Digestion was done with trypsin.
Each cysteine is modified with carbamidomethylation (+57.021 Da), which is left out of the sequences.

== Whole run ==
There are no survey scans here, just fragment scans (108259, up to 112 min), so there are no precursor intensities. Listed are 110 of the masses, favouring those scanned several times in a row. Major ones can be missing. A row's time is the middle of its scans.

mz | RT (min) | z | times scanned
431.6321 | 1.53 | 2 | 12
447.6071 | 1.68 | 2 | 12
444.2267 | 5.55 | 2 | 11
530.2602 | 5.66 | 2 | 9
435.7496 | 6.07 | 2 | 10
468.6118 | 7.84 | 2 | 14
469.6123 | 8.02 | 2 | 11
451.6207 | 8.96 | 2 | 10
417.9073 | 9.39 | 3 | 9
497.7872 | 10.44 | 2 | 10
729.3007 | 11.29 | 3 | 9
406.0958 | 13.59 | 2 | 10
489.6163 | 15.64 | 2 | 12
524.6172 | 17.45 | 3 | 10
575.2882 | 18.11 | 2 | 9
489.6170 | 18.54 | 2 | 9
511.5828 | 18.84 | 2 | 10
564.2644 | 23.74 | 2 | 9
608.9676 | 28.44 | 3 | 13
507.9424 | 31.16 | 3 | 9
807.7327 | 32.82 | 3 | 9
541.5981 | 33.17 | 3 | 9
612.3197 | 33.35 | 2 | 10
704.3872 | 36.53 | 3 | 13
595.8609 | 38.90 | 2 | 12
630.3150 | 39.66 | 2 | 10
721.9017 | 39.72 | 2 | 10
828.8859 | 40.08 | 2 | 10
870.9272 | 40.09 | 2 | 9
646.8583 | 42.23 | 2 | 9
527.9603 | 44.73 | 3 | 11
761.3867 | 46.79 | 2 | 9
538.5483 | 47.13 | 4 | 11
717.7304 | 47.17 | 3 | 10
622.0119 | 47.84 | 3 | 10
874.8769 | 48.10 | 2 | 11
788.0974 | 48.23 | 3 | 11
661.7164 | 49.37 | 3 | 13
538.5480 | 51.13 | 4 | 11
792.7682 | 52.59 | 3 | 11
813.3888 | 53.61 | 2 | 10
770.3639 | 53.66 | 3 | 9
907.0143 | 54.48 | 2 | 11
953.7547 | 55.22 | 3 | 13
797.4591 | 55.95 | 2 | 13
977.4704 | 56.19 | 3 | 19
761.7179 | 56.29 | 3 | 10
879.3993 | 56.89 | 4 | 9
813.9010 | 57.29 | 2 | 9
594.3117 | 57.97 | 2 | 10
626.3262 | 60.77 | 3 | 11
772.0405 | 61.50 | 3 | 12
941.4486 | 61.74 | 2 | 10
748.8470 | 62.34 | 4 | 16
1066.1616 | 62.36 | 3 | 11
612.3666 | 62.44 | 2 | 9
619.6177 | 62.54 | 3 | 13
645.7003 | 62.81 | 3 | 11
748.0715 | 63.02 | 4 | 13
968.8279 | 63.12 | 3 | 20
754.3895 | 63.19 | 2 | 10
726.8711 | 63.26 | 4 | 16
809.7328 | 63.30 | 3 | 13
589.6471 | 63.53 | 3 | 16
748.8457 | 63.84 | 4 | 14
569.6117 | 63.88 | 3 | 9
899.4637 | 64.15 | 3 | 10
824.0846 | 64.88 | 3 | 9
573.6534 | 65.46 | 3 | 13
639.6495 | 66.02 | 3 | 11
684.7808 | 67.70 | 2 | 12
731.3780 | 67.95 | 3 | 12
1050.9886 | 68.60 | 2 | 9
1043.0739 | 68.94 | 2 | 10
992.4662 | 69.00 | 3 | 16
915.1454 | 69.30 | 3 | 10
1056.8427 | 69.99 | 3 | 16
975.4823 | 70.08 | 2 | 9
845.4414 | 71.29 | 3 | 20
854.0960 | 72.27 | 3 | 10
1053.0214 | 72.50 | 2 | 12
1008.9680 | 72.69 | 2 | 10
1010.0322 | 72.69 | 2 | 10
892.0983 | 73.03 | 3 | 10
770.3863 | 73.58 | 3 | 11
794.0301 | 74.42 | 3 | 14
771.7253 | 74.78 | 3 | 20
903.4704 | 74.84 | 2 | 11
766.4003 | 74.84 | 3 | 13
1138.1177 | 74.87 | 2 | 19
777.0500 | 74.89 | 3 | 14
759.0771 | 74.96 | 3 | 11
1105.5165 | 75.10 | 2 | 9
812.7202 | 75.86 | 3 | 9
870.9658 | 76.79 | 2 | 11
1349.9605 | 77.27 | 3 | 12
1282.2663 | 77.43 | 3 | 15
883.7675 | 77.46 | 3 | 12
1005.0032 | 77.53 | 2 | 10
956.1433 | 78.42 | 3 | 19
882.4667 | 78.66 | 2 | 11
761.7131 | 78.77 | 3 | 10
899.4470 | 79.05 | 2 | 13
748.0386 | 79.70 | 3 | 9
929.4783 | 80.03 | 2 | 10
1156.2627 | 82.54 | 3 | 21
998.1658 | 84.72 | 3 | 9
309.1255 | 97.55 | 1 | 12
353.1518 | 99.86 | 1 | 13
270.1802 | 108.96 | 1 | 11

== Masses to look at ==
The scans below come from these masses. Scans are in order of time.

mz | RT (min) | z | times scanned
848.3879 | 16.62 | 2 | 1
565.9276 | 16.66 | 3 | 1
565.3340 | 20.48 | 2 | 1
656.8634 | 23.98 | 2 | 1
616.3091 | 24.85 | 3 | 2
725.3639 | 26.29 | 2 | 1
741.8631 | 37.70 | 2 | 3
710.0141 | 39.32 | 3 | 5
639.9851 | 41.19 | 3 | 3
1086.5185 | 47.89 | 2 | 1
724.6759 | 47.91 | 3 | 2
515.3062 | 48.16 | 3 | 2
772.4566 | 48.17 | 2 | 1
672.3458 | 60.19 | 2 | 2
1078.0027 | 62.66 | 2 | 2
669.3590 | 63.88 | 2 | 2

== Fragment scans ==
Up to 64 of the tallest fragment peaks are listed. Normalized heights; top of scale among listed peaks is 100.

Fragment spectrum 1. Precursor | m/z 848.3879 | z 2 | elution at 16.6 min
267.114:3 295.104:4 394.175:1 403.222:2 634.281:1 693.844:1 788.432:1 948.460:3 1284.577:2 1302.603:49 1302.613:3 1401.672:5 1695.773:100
Peak identities: 403.222 is y3, 788.432 is y7, 948.460 is y8, 1302.613 is y11, 1401.672 is y12, 394.175 is b3, 1284.577 is y11-H2O, 267.114 is a2, 1695.773 is prec
Best hit: YMVPQECGAKEEVR
Est. probability: 0.90
Other candidates: none found

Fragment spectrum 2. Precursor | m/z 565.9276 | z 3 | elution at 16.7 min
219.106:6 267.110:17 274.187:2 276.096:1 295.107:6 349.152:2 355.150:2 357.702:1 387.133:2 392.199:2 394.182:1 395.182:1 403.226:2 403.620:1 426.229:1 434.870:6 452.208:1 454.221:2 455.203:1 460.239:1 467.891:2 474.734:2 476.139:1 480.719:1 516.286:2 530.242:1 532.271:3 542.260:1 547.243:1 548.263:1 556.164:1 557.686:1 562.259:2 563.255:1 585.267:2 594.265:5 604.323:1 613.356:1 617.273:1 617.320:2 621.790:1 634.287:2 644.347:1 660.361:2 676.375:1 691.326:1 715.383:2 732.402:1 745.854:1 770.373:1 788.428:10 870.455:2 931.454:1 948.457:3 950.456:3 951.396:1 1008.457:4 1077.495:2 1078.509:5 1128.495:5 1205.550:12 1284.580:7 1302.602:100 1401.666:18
The same neutral mass as scan 1, at another charge and at about the same time. Recurring here: scan 1's b3, y3, y7, y8, y11 and y12.
Peak identities: 274.187 is y2, 403.226 is y3, 532.271 is y4, 660.361 is y5, 788.428 is y7, 948.457 is y8, 474.734 is y8²⁺, 1077.495 is y9, 1205.550 is y10, 1302.602 is y11, 1401.666 is y12, 295.107 is b2, 394.182 is b3, 530.242 is y9-H2O²⁺, 1284.580 is y11-H2O
Best hit: YMVPQECGAKEEVR
Est. probability: 0.99
Other candidates: none found

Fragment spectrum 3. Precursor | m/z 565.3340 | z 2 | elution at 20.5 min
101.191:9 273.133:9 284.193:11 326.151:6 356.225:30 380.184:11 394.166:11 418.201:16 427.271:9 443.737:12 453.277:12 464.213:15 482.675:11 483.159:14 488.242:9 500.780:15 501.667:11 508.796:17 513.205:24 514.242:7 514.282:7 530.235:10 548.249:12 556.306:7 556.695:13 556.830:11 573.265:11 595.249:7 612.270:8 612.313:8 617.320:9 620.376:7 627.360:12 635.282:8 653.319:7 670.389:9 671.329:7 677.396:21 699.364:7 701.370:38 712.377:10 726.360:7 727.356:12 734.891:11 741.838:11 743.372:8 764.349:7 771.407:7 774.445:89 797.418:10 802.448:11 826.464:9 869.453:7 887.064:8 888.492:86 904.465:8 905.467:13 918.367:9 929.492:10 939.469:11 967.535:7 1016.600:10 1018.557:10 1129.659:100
Peak identities: 620.376 is y5, 677.396 is y6, 774.445 is y7, 888.492 is y8, 1016.600 is y9, 508.796 is y9²⁺, 356.225 is b3, 453.277 is b4, 771.407 is b7, 556.830 is prec-NH3²⁺
Best hit: IKNPGNFVIK
Est. probability: 0.98
Other candidates: none found

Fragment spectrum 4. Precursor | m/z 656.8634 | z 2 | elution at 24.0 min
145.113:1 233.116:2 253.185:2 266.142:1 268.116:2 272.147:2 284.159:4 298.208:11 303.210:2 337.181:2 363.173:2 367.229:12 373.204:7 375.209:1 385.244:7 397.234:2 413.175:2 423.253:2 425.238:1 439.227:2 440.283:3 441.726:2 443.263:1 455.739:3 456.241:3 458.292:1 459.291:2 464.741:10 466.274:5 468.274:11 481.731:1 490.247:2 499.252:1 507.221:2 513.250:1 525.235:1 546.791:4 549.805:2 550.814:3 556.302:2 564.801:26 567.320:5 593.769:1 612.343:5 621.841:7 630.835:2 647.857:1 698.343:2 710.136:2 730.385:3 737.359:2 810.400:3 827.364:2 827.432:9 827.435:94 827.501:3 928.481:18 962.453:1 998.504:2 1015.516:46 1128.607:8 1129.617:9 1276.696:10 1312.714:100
Peak identities: 303.210 is y2, 466.274 is y3, 567.320 is y4, 730.385 is y5, 827.435 is y6, 928.481 is y7, 464.741 is y7²⁺, 1015.516 is y8, 1128.607 is y9, 564.801 is y9²⁺, 298.208 is b3, 385.244 is b4, 810.400 is y6-NH3, 455.739 is y7-H2O²⁺, 998.504 is y8-NH3, 499.252 is y8-H2O²⁺, 612.343 is y10-H2O²⁺, 367.229 is b4-H2O, 468.274 is b5-H2O, 647.857 is prec-H2O²⁺, 1312.714 is prec, 1129.617 is y9+i
Best hit: AILSTPYTYKR
Est. probability: 0.99
Other candidates: none found

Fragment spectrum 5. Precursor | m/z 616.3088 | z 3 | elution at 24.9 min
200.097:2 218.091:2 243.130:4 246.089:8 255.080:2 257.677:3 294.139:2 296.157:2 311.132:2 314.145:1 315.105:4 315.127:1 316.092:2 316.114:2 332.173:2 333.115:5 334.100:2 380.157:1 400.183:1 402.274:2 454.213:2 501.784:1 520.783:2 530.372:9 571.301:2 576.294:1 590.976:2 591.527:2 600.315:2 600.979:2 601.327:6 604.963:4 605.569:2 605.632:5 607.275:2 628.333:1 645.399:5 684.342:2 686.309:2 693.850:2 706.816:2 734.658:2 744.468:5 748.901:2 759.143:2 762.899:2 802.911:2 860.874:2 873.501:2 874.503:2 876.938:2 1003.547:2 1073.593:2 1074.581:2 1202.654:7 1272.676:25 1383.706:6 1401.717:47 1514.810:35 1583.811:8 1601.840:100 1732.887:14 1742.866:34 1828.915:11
Peak identities: 402.274 is y3, 530.372 is y4, 645.399 is y5, 744.468 is y6, 873.501 is y7, 501.784 is y8²⁺, 1073.593 is y9, 601.327 is y10²⁺, 1272.676 is y11, 1401.717 is y12, 1514.810 is y13, 1601.840 is y14, 1732.887 is y15, 246.089 is b2, 333.115 is b3, 628.333 is y11-NH3²⁺, 1383.706 is y12-H2O, 748.901 is y13-H2O²⁺, 1583.811 is y14-H2O, 315.105 is b3-H2O, 316.092 is b3-NH3, 218.091 is a2, 243.130 is int. IE, 400.183 is int. EAQA
Best hit: NMSIEAQAEEVDKVKR
Est. probability: 0.99
Other candidates: none found

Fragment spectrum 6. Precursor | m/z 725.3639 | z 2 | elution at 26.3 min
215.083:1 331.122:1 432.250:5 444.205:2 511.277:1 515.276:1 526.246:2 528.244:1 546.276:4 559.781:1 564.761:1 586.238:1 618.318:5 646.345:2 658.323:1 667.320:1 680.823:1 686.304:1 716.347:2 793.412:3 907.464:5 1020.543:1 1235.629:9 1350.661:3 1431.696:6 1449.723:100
Peak identities: 432.250 is y3, 646.345 is y5, 793.412 is y6, 907.464 is y7, 1020.543 is y8, 1235.629 is y10, 618.318 is y10²⁺, 1350.661 is y11, 667.320 is y11-NH3²⁺, 526.246 is b5-NH3, 716.347 is prec-H2O²⁺, 1449.723 is prec, 331.122 is int. DTN, 444.205 is int. DTNL
Best hit: VDTNLNFVDREK
Est. probability: 0.99
Other candidates: none found

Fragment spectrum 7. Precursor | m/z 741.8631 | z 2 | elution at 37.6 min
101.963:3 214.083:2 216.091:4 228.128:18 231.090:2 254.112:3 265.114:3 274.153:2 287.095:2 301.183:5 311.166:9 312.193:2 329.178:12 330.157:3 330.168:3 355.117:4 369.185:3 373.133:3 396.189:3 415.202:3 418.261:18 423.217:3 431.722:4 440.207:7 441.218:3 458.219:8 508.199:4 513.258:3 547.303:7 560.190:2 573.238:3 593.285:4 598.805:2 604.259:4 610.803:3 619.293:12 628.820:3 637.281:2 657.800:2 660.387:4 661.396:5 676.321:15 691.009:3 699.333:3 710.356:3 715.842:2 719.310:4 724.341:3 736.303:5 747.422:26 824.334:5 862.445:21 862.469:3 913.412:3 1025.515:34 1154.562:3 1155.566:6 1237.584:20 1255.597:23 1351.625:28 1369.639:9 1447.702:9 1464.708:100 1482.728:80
Peak identities: 418.261 is y4, 547.303 is y5, 660.387 is y6, 747.422 is y7, 862.445 is y8, 431.722 is y8²⁺, 1025.515 is y9, 513.258 is y9²⁺, 1154.562 is y10, 1255.597 is y11, 1369.639 is y12, 228.128 is b2, 329.178 is b3, 458.219 is b4, 736.303 is b6, 423.217 is y8-NH3²⁺, 1237.584 is y11-H2O, 619.293 is y11-H2O²⁺, 1351.625 is y12-H2O, 676.321 is y12-H2O²⁺, 311.166 is b3-H2O, 440.207 is b4-H2O, 604.259 is b5-NH3, 301.183 is a3, 1482.728 is prec, 508.199 is int. NTEY
Best hit: INTEYDSIEGTIK
Est. probability: 0.99
Other candidates: none found

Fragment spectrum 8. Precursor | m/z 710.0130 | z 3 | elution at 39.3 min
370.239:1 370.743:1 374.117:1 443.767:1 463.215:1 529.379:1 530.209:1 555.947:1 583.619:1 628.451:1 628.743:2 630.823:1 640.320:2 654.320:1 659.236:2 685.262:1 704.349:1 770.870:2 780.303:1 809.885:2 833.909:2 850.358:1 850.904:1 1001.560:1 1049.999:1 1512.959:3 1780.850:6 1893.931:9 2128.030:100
Peak identities: 529.379 is y4, 628.451 is y5, 443.767 is y7²⁺, 1001.560 is y8, 1780.850 is y14, 1893.931 is y15, 463.215 is b4, 370.239 is y6-H2O²⁺, 704.349 is prec-NH3³⁺, 2128.030 is prec
Best hit: AYLDKDYEEDEEVKIIR
Est. probability: 0.90
Other candidates: none found

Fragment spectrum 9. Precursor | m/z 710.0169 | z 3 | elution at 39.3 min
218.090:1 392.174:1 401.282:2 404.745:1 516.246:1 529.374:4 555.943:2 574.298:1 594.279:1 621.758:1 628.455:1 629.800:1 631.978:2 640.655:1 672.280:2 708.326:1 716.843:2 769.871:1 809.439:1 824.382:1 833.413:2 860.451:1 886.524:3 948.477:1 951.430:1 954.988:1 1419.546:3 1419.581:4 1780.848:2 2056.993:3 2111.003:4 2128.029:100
Same precursor as scan 8 and at about the same time. Recurring here: that scan's y4, y5 and y14.
Peak identities: 401.282 is y3, 529.374 is y4, 628.455 is y5, 886.524 is y7, 833.413 is y13²⁺, 1780.848 is y14, 631.978 is y15³⁺, 2056.993 is y16, 621.758 is b10²⁺, 2128.029 is prec
Best hit: AYLDKDYEEDEEVKIIR
Est. probability: 0.90
Other candidates: none found

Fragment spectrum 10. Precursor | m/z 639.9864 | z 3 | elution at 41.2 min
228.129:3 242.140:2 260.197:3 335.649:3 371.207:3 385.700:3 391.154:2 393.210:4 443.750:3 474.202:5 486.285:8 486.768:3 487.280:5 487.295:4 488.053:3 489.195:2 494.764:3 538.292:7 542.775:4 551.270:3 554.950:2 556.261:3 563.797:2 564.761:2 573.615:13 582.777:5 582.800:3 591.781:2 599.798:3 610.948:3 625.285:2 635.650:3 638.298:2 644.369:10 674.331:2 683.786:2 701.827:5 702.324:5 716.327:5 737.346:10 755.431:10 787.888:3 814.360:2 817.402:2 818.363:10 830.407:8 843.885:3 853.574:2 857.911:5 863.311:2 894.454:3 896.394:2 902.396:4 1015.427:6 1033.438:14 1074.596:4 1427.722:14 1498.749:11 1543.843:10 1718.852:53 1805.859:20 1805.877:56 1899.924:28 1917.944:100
Peak identities: 644.369 is y7, 486.768 is y10²⁺, 556.261 is b4, 335.649 is b5²⁺, 1033.438 is b8, 701.827 is b11²⁺, 737.346 is b12²⁺, 857.911 is b15²⁺, 542.775 is y11-NH3²⁺, 1015.427 is b8-H2O, 564.761 is b9-H2O²⁺, 1917.944 is prec, 702.324 is b11²⁺+i
Best hit: RFDHNFESLQQAVAAGK
Est. probability: 0.90
Other candidates: none found
Further peaks fit a co-eluting peptide: ISGYATDHGFDRIPELK [z=3] - 260.197 is y2, 902.396 is b9, 1074.596 is y9, 1427.722 is y12, 1498.749 is y13, 1805.877 is y16

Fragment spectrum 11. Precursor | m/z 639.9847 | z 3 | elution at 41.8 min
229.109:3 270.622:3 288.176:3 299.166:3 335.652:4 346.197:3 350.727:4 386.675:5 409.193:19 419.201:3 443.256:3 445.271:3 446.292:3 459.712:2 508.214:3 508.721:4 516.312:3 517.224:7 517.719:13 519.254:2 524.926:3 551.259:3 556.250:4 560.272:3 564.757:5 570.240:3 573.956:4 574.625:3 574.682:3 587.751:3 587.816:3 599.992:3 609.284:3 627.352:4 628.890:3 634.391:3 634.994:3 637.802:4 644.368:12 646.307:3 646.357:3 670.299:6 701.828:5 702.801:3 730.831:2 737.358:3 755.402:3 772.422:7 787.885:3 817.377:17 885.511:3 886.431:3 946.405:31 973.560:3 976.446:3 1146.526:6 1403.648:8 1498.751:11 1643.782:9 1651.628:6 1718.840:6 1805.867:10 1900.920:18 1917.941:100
Same precursor as scan 10. The peaks in common include that scan's b4, b5²⁺, b11²⁺, b12²⁺ and y7.
Peak identities: 445.271 is y5, 516.312 is y6, 644.368 is y7, 772.422 is y8, 885.511 is y9, 443.256 is y9²⁺, 419.201 is b3, 556.250 is b4, 670.299 is b5, 335.652 is b5²⁺, 817.377 is b6, 409.193 is b6²⁺, 946.405 is b7, 517.224 is b8²⁺, 1146.526 is b9, 637.802 is b10²⁺, 701.828 is b11²⁺, 737.358 is b12²⁺, 1643.782 is b14, 886.431 is b16²⁺, 627.352 is y7-NH3, 755.402 is y8-NH3, 508.214 is b8-H2O²⁺, 508.721 is b8-NH3²⁺, 564.757 is b9-H2O²⁺, 1917.941 is prec
Best hit: RFDHNFESLQQAVAAGK
Est. probability: 0.99
Other candidates: none found

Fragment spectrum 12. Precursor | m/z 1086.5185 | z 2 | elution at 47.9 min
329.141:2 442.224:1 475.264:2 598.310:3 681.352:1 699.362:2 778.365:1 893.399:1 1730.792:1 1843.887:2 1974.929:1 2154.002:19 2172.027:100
Peak identities: 475.264 is y4, 778.365 is y7, 893.399 is y8, 1730.792 is y16, 1843.887 is y17, 329.141 is b3, 442.224 is b4, 598.310 is b6, 699.362 is b7, 681.352 is b7-H2O
Best hit: QAELGVTMSAYKDTSDAWAK
Est. probability: 0.90
Other candidates: none found

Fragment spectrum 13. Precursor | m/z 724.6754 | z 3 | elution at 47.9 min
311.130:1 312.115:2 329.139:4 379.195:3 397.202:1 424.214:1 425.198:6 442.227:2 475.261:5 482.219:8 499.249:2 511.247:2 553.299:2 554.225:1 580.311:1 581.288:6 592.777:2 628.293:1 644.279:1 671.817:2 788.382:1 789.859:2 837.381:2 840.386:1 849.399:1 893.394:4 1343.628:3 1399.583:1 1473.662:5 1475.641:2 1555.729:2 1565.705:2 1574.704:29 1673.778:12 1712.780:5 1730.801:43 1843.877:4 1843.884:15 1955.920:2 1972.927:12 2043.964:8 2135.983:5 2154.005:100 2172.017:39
Same neutral mass as scan 12, in a different charge state and at about the same time. The peaks in common include that scan's b4, y4, y8, y16 and y17.
Peak identities: 475.261 is y4, 893.394 is y8, 511.247 is y9²⁺, 592.777 is y10²⁺, 628.293 is y11²⁺, 671.817 is y12²⁺, 1473.662 is y13, 1574.704 is y14, 1673.778 is y15, 837.381 is y15²⁺, 1730.801 is y16, 1843.884 is y17, 1972.927 is y18, 2043.964 is y19, 442.227 is b4, 499.249 is b5, 1712.780 is y16-H2O, 1955.920 is y18-NH3, 311.130 is b3-H2O, 312.115 is b3-NH3, 424.214 is b4-H2O, 425.198 is b4-NH3, 482.219 is b5-NH3, 580.311 is b6-H2O, 581.288 is b6-NH3, 1565.705 is b15-NH3, 840.386 is b16-H2O²⁺, 2172.017 is prec
Best hit: QAELGVTMSAYKDTSDAWAK
Est. probability: 0.99
Other candidates: none found

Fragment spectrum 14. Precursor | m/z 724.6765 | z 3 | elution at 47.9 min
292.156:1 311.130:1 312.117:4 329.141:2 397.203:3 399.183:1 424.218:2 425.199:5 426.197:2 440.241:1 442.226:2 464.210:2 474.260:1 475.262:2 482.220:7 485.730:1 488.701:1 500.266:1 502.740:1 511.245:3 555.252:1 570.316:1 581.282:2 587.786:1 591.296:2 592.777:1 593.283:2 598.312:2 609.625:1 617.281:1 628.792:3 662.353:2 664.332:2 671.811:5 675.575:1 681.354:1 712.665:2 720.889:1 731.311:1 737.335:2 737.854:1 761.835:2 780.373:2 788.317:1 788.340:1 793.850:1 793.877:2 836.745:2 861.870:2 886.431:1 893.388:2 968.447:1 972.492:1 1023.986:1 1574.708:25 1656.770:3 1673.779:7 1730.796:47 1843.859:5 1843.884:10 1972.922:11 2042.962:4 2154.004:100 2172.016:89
The same precursor as scan 13 and at about the same time. The peaks in common include scan 13's y9²⁺, y10²⁺, y12²⁺, y14, y15, y16, y17 and y18.
Peak identities: 475.262 is y4, 893.388 is y8, 511.245 is y9²⁺, 592.777 is y10²⁺, 671.811 is y12²⁺, 737.335 is y13²⁺, 1574.708 is y14, 1673.779 is y15, 1730.796 is y16, 1843.884 is y17, 1972.922 is y18, 329.141 is b3, 442.226 is b4, 598.312 is b6, 502.740 is y9-NH3²⁺, 1656.770 is y15-NH3, 311.130 is b3-H2O, 312.117 is b3-NH3, 424.218 is b4-H2O, 425.199 is b4-NH3, 482.220 is b5-NH3, 581.282 is b6-NH3, 681.354 is b7-H2O, 570.316 is a6, 2172.016 is prec
Best hit: QAELGVTMSAYKDTSDAWAK
Est. probability: 0.99
Other candidates: none found

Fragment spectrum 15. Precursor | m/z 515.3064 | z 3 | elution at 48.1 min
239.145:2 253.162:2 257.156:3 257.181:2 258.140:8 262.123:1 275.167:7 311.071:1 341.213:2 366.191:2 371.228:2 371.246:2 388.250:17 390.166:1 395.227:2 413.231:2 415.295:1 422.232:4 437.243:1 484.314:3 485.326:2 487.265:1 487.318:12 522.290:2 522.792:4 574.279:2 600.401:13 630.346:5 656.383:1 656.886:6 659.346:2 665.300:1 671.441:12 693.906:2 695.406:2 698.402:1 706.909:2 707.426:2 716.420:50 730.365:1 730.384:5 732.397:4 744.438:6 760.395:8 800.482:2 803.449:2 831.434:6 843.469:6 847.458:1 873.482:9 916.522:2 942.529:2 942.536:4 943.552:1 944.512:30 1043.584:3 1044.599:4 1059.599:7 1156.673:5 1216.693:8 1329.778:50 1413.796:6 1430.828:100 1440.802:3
Peak identities: 275.167 is y2, 388.250 is y3, 487.318 is y4, 600.401 is y5, 671.441 is y6, 800.482 is y7, 1216.693 is y10, 1329.778 is y11, 1430.828 is y12, 484.314 is b4, 744.438 is b6, 873.482 is b7, 437.243 is b7²⁺, 944.512 is b8, 1156.673 is b10, 257.156 is y2-H2O, 258.140 is y2-NH3, 371.228 is y3-NH3, 1043.584 is y9-NH3, 522.290 is y9-NH3²⁺, 656.383 is y11-H2O²⁺, 656.886 is y11-NH3²⁺, 1413.796 is y12-NH3, 706.909 is y12-H2O²⁺, 916.522 is a8, 341.213 is int. VIQ, 574.279 is int. PYEAI
Best hit: ITLRPYEAIVIQK
Est. probability: 0.99
Other candidates: none found

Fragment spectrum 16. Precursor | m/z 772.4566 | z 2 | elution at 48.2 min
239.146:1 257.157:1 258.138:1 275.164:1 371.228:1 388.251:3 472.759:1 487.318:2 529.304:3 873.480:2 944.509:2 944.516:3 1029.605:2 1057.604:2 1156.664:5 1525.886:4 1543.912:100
Same neutral mass as scan 15, in a different charge state and at about the same time. The peaks in common include scan 15's b7, b8, b10, y3 and y4.
Peak identities: 388.251 is y3, 487.318 is y4, 873.480 is b7, 944.516 is b8, 472.759 is b8²⁺, 1057.604 is b9, 529.304 is b9²⁺, 1156.664 is b10, 371.228 is y3-NH3, 1029.605 is a9, 1543.912 is prec
Best hit: ITLRPYEAIVIQK
Est. probability: 0.90
Other candidates: none found

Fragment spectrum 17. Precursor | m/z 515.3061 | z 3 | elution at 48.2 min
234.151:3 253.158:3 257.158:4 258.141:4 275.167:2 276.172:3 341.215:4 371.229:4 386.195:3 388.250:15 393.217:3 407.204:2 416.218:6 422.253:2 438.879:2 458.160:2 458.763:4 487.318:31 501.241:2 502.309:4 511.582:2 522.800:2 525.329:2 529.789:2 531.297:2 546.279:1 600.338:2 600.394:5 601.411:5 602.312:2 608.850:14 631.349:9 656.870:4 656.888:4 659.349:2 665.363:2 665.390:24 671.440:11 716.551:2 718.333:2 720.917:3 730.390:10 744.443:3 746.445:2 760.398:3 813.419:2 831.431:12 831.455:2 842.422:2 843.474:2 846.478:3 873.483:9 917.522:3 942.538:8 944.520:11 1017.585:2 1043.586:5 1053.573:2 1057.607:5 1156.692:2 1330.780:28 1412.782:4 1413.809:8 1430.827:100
Same precursor as scan 15 and at about the same time. Recurring here: scan 15's b8, b10, y2, y3, y4, y5, y6 and y12.
Peak identities: 275.167 is y2, 388.250 is y3, 487.318 is y4, 600.394 is y5, 671.440 is y6, 608.850 is y10²⁺, 665.390 is y11²⁺, 1430.827 is y12, 744.443 is b6, 873.483 is b7, 944.520 is b8, 1057.607 is b9, 1156.692 is b10, 257.158 is y2-H2O, 258.141 is y2-NH3, 371.229 is y3-NH3, 1043.586 is y9-NH3, 600.338 is y10-NH3²⁺, 656.888 is y11-NH3²⁺, 1413.809 is y12-NH3, 234.151 is b4-NH3²⁺, 341.215 is int. VIQ
Best hit: ITLRPYEAIVIQK
Est. probability: 0.99
Other candidates: none found

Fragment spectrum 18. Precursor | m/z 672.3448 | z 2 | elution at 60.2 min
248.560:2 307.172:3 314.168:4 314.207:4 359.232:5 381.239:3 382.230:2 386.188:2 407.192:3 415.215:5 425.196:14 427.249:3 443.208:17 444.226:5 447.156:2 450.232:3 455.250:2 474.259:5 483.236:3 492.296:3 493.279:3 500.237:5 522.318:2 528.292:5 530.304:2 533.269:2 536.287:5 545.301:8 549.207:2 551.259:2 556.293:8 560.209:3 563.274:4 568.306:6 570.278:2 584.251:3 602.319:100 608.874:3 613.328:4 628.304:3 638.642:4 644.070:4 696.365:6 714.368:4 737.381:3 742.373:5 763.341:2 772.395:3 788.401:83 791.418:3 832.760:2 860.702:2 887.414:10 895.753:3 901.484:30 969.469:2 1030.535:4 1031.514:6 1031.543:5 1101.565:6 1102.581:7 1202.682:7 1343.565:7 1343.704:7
Peak identities: 474.259 is y4, 545.301 is y5, 602.319 is y6, 788.401 is y7, 901.484 is y8, 1030.535 is y9, 1101.565 is y10, 314.168 is b3, 443.208 is b4, 556.293 is b5, 742.373 is b6, 386.188 is y7-NH3²⁺, 425.196 is b4-H2O, 415.215 is a4, 427.249 is int. LAEL, 1031.543 is y9+i
Best hit: ELAELWGADAIR
Est. probability: 0.99
Other candidates: none found

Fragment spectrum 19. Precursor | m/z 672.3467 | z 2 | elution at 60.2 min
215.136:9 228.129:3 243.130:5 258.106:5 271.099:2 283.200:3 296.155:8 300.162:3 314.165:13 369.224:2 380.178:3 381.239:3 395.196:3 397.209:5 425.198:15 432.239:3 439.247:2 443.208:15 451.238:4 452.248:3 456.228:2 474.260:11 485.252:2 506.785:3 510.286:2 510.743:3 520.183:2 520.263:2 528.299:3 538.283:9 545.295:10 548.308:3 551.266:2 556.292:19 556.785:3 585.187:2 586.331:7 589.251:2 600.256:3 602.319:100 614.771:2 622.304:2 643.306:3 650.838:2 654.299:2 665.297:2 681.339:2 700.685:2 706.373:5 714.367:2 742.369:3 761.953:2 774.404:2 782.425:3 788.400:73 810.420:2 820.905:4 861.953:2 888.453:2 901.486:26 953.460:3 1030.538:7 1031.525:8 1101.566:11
The same precursor as scan 18 and at about the same time. Recurring here: that scan's b6, y4, y5, y6, y7, y8, y9 and y10.
Peak identities: 474.260 is y4, 545.295 is y5, 602.319 is y6, 788.400 is y7, 901.486 is y8, 451.238 is y8²⁺, 1030.538 is y9, 1101.566 is y10, 243.130 is b2, 314.165 is b3, 443.208 is b4, 556.292 is b5, 742.369 is b6, 296.155 is b3-H2O, 425.198 is b4-H2O, 538.283 is b5-H2O, 215.136 is a2, 528.299 is a5, 258.106 is int. ADA
Best hit: ELAELWGADAIR
Est. probability: 0.99
Other candidates: none found

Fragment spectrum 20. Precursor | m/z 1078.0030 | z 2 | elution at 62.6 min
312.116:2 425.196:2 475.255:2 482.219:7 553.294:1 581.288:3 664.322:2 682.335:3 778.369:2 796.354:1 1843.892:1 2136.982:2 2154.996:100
Relative to scan 14, the neutral mass is about 17.02 Da lighter. Recurring here: scan 14's y4 and y17. Moved by the same mass: scan 14's b3 to 312.116, b6 to 581.288.
Peak identities: 475.255 is y4, 778.369 is y7, 1843.892 is y17, 312.116 is b3, 425.196 is b4, 482.219 is b5, 581.288 is b6, 682.335 is b7, 664.322 is b7-H2O, 796.354 is b8-NH3, 553.294 is a6, 2154.996 is prec
Best hit: [Gln->pyro-Glu]-QAELGVTMSAYKDTSDAWAK
Est. probability: 0.90
Other candidates: none found

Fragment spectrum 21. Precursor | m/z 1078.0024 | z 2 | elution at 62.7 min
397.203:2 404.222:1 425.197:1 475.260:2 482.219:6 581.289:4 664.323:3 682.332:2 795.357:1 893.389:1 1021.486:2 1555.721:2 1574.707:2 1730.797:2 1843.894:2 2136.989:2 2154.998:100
Same precursor as scan 20 and at about the same time. The peaks in common include that scan's b4, b5, b6, b7, y4 and y17.
Peak identities: 404.222 is y3, 475.260 is y4, 893.389 is y8, 1021.486 is y9, 1574.707 is y14, 1730.797 is y16, 1843.894 is y17, 425.197 is b4, 482.219 is b5, 581.289 is b6, 682.332 is b7, 664.323 is b7-H2O, 795.357 is b8-H2O, 397.203 is a4
Best hit: [Gln->pyro-Glu]-QAELGVTMSAYKDTSDAWAK
Est. probability: 0.90
Other candidates: none found

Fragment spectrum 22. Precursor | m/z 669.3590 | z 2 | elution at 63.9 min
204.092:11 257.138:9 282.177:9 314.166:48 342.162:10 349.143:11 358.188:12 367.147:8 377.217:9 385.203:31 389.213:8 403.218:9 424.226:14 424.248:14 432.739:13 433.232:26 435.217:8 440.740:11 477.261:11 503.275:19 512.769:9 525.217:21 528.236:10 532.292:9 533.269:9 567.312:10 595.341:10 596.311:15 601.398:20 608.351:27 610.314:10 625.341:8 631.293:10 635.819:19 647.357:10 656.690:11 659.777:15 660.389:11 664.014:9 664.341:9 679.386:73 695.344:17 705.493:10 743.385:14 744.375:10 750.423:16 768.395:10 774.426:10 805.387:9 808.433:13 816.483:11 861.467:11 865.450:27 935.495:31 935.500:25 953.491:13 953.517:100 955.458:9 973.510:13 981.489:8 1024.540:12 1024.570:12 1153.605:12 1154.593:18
Peak identities: 596.311 is y6, 743.385 is y7, 953.517 is y9, 477.261 is y9²⁺, 1024.570 is y10, 512.769 is y10²⁺, 1153.605 is y11, 314.166 is b3, 385.203 is b4, 595.341 is b6, 532.292 is b10²⁺, 625.341 is y12-NH3²⁺, 861.467 is b8-H2O, 282.177 is int. APL, 608.351 is int. PLFHI, 679.386 is int. PLFHIA
Best hit: ALEAPLFHIAANA
Est. probability: 0.99
Other candidates: none found

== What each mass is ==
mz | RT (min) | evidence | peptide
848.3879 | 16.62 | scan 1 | YMVPQECGAKEEVR
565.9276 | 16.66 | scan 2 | YMVPQECGAKEEVR
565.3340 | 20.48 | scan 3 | IKNPGNFVIK
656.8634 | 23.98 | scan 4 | AILSTPYTYKR
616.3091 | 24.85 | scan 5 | NMSIEAQAEEVDKVKR
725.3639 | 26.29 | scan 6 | VDTNLNFVDREK
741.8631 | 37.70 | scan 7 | INTEYDSIEGTIK
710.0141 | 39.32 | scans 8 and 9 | AYLDKDYEEDEEVKIIR
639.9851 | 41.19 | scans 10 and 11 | RFDHNFESLQQAVAAGK
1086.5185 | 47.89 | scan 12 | QAELGVTMSAYKDTSDAWAK
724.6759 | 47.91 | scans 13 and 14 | QAELGVTMSAYKDTSDAWAK
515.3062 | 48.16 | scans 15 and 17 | ITLRPYEAIVIQK
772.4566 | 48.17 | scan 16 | ITLRPYEAIVIQK
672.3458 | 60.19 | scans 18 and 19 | ELAELWGADAIR
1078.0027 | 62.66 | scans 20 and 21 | [Gln->pyro-Glu]-QAELGVTMSAYKDTSDAWAK
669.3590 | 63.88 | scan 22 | ALEAPLFHIAANA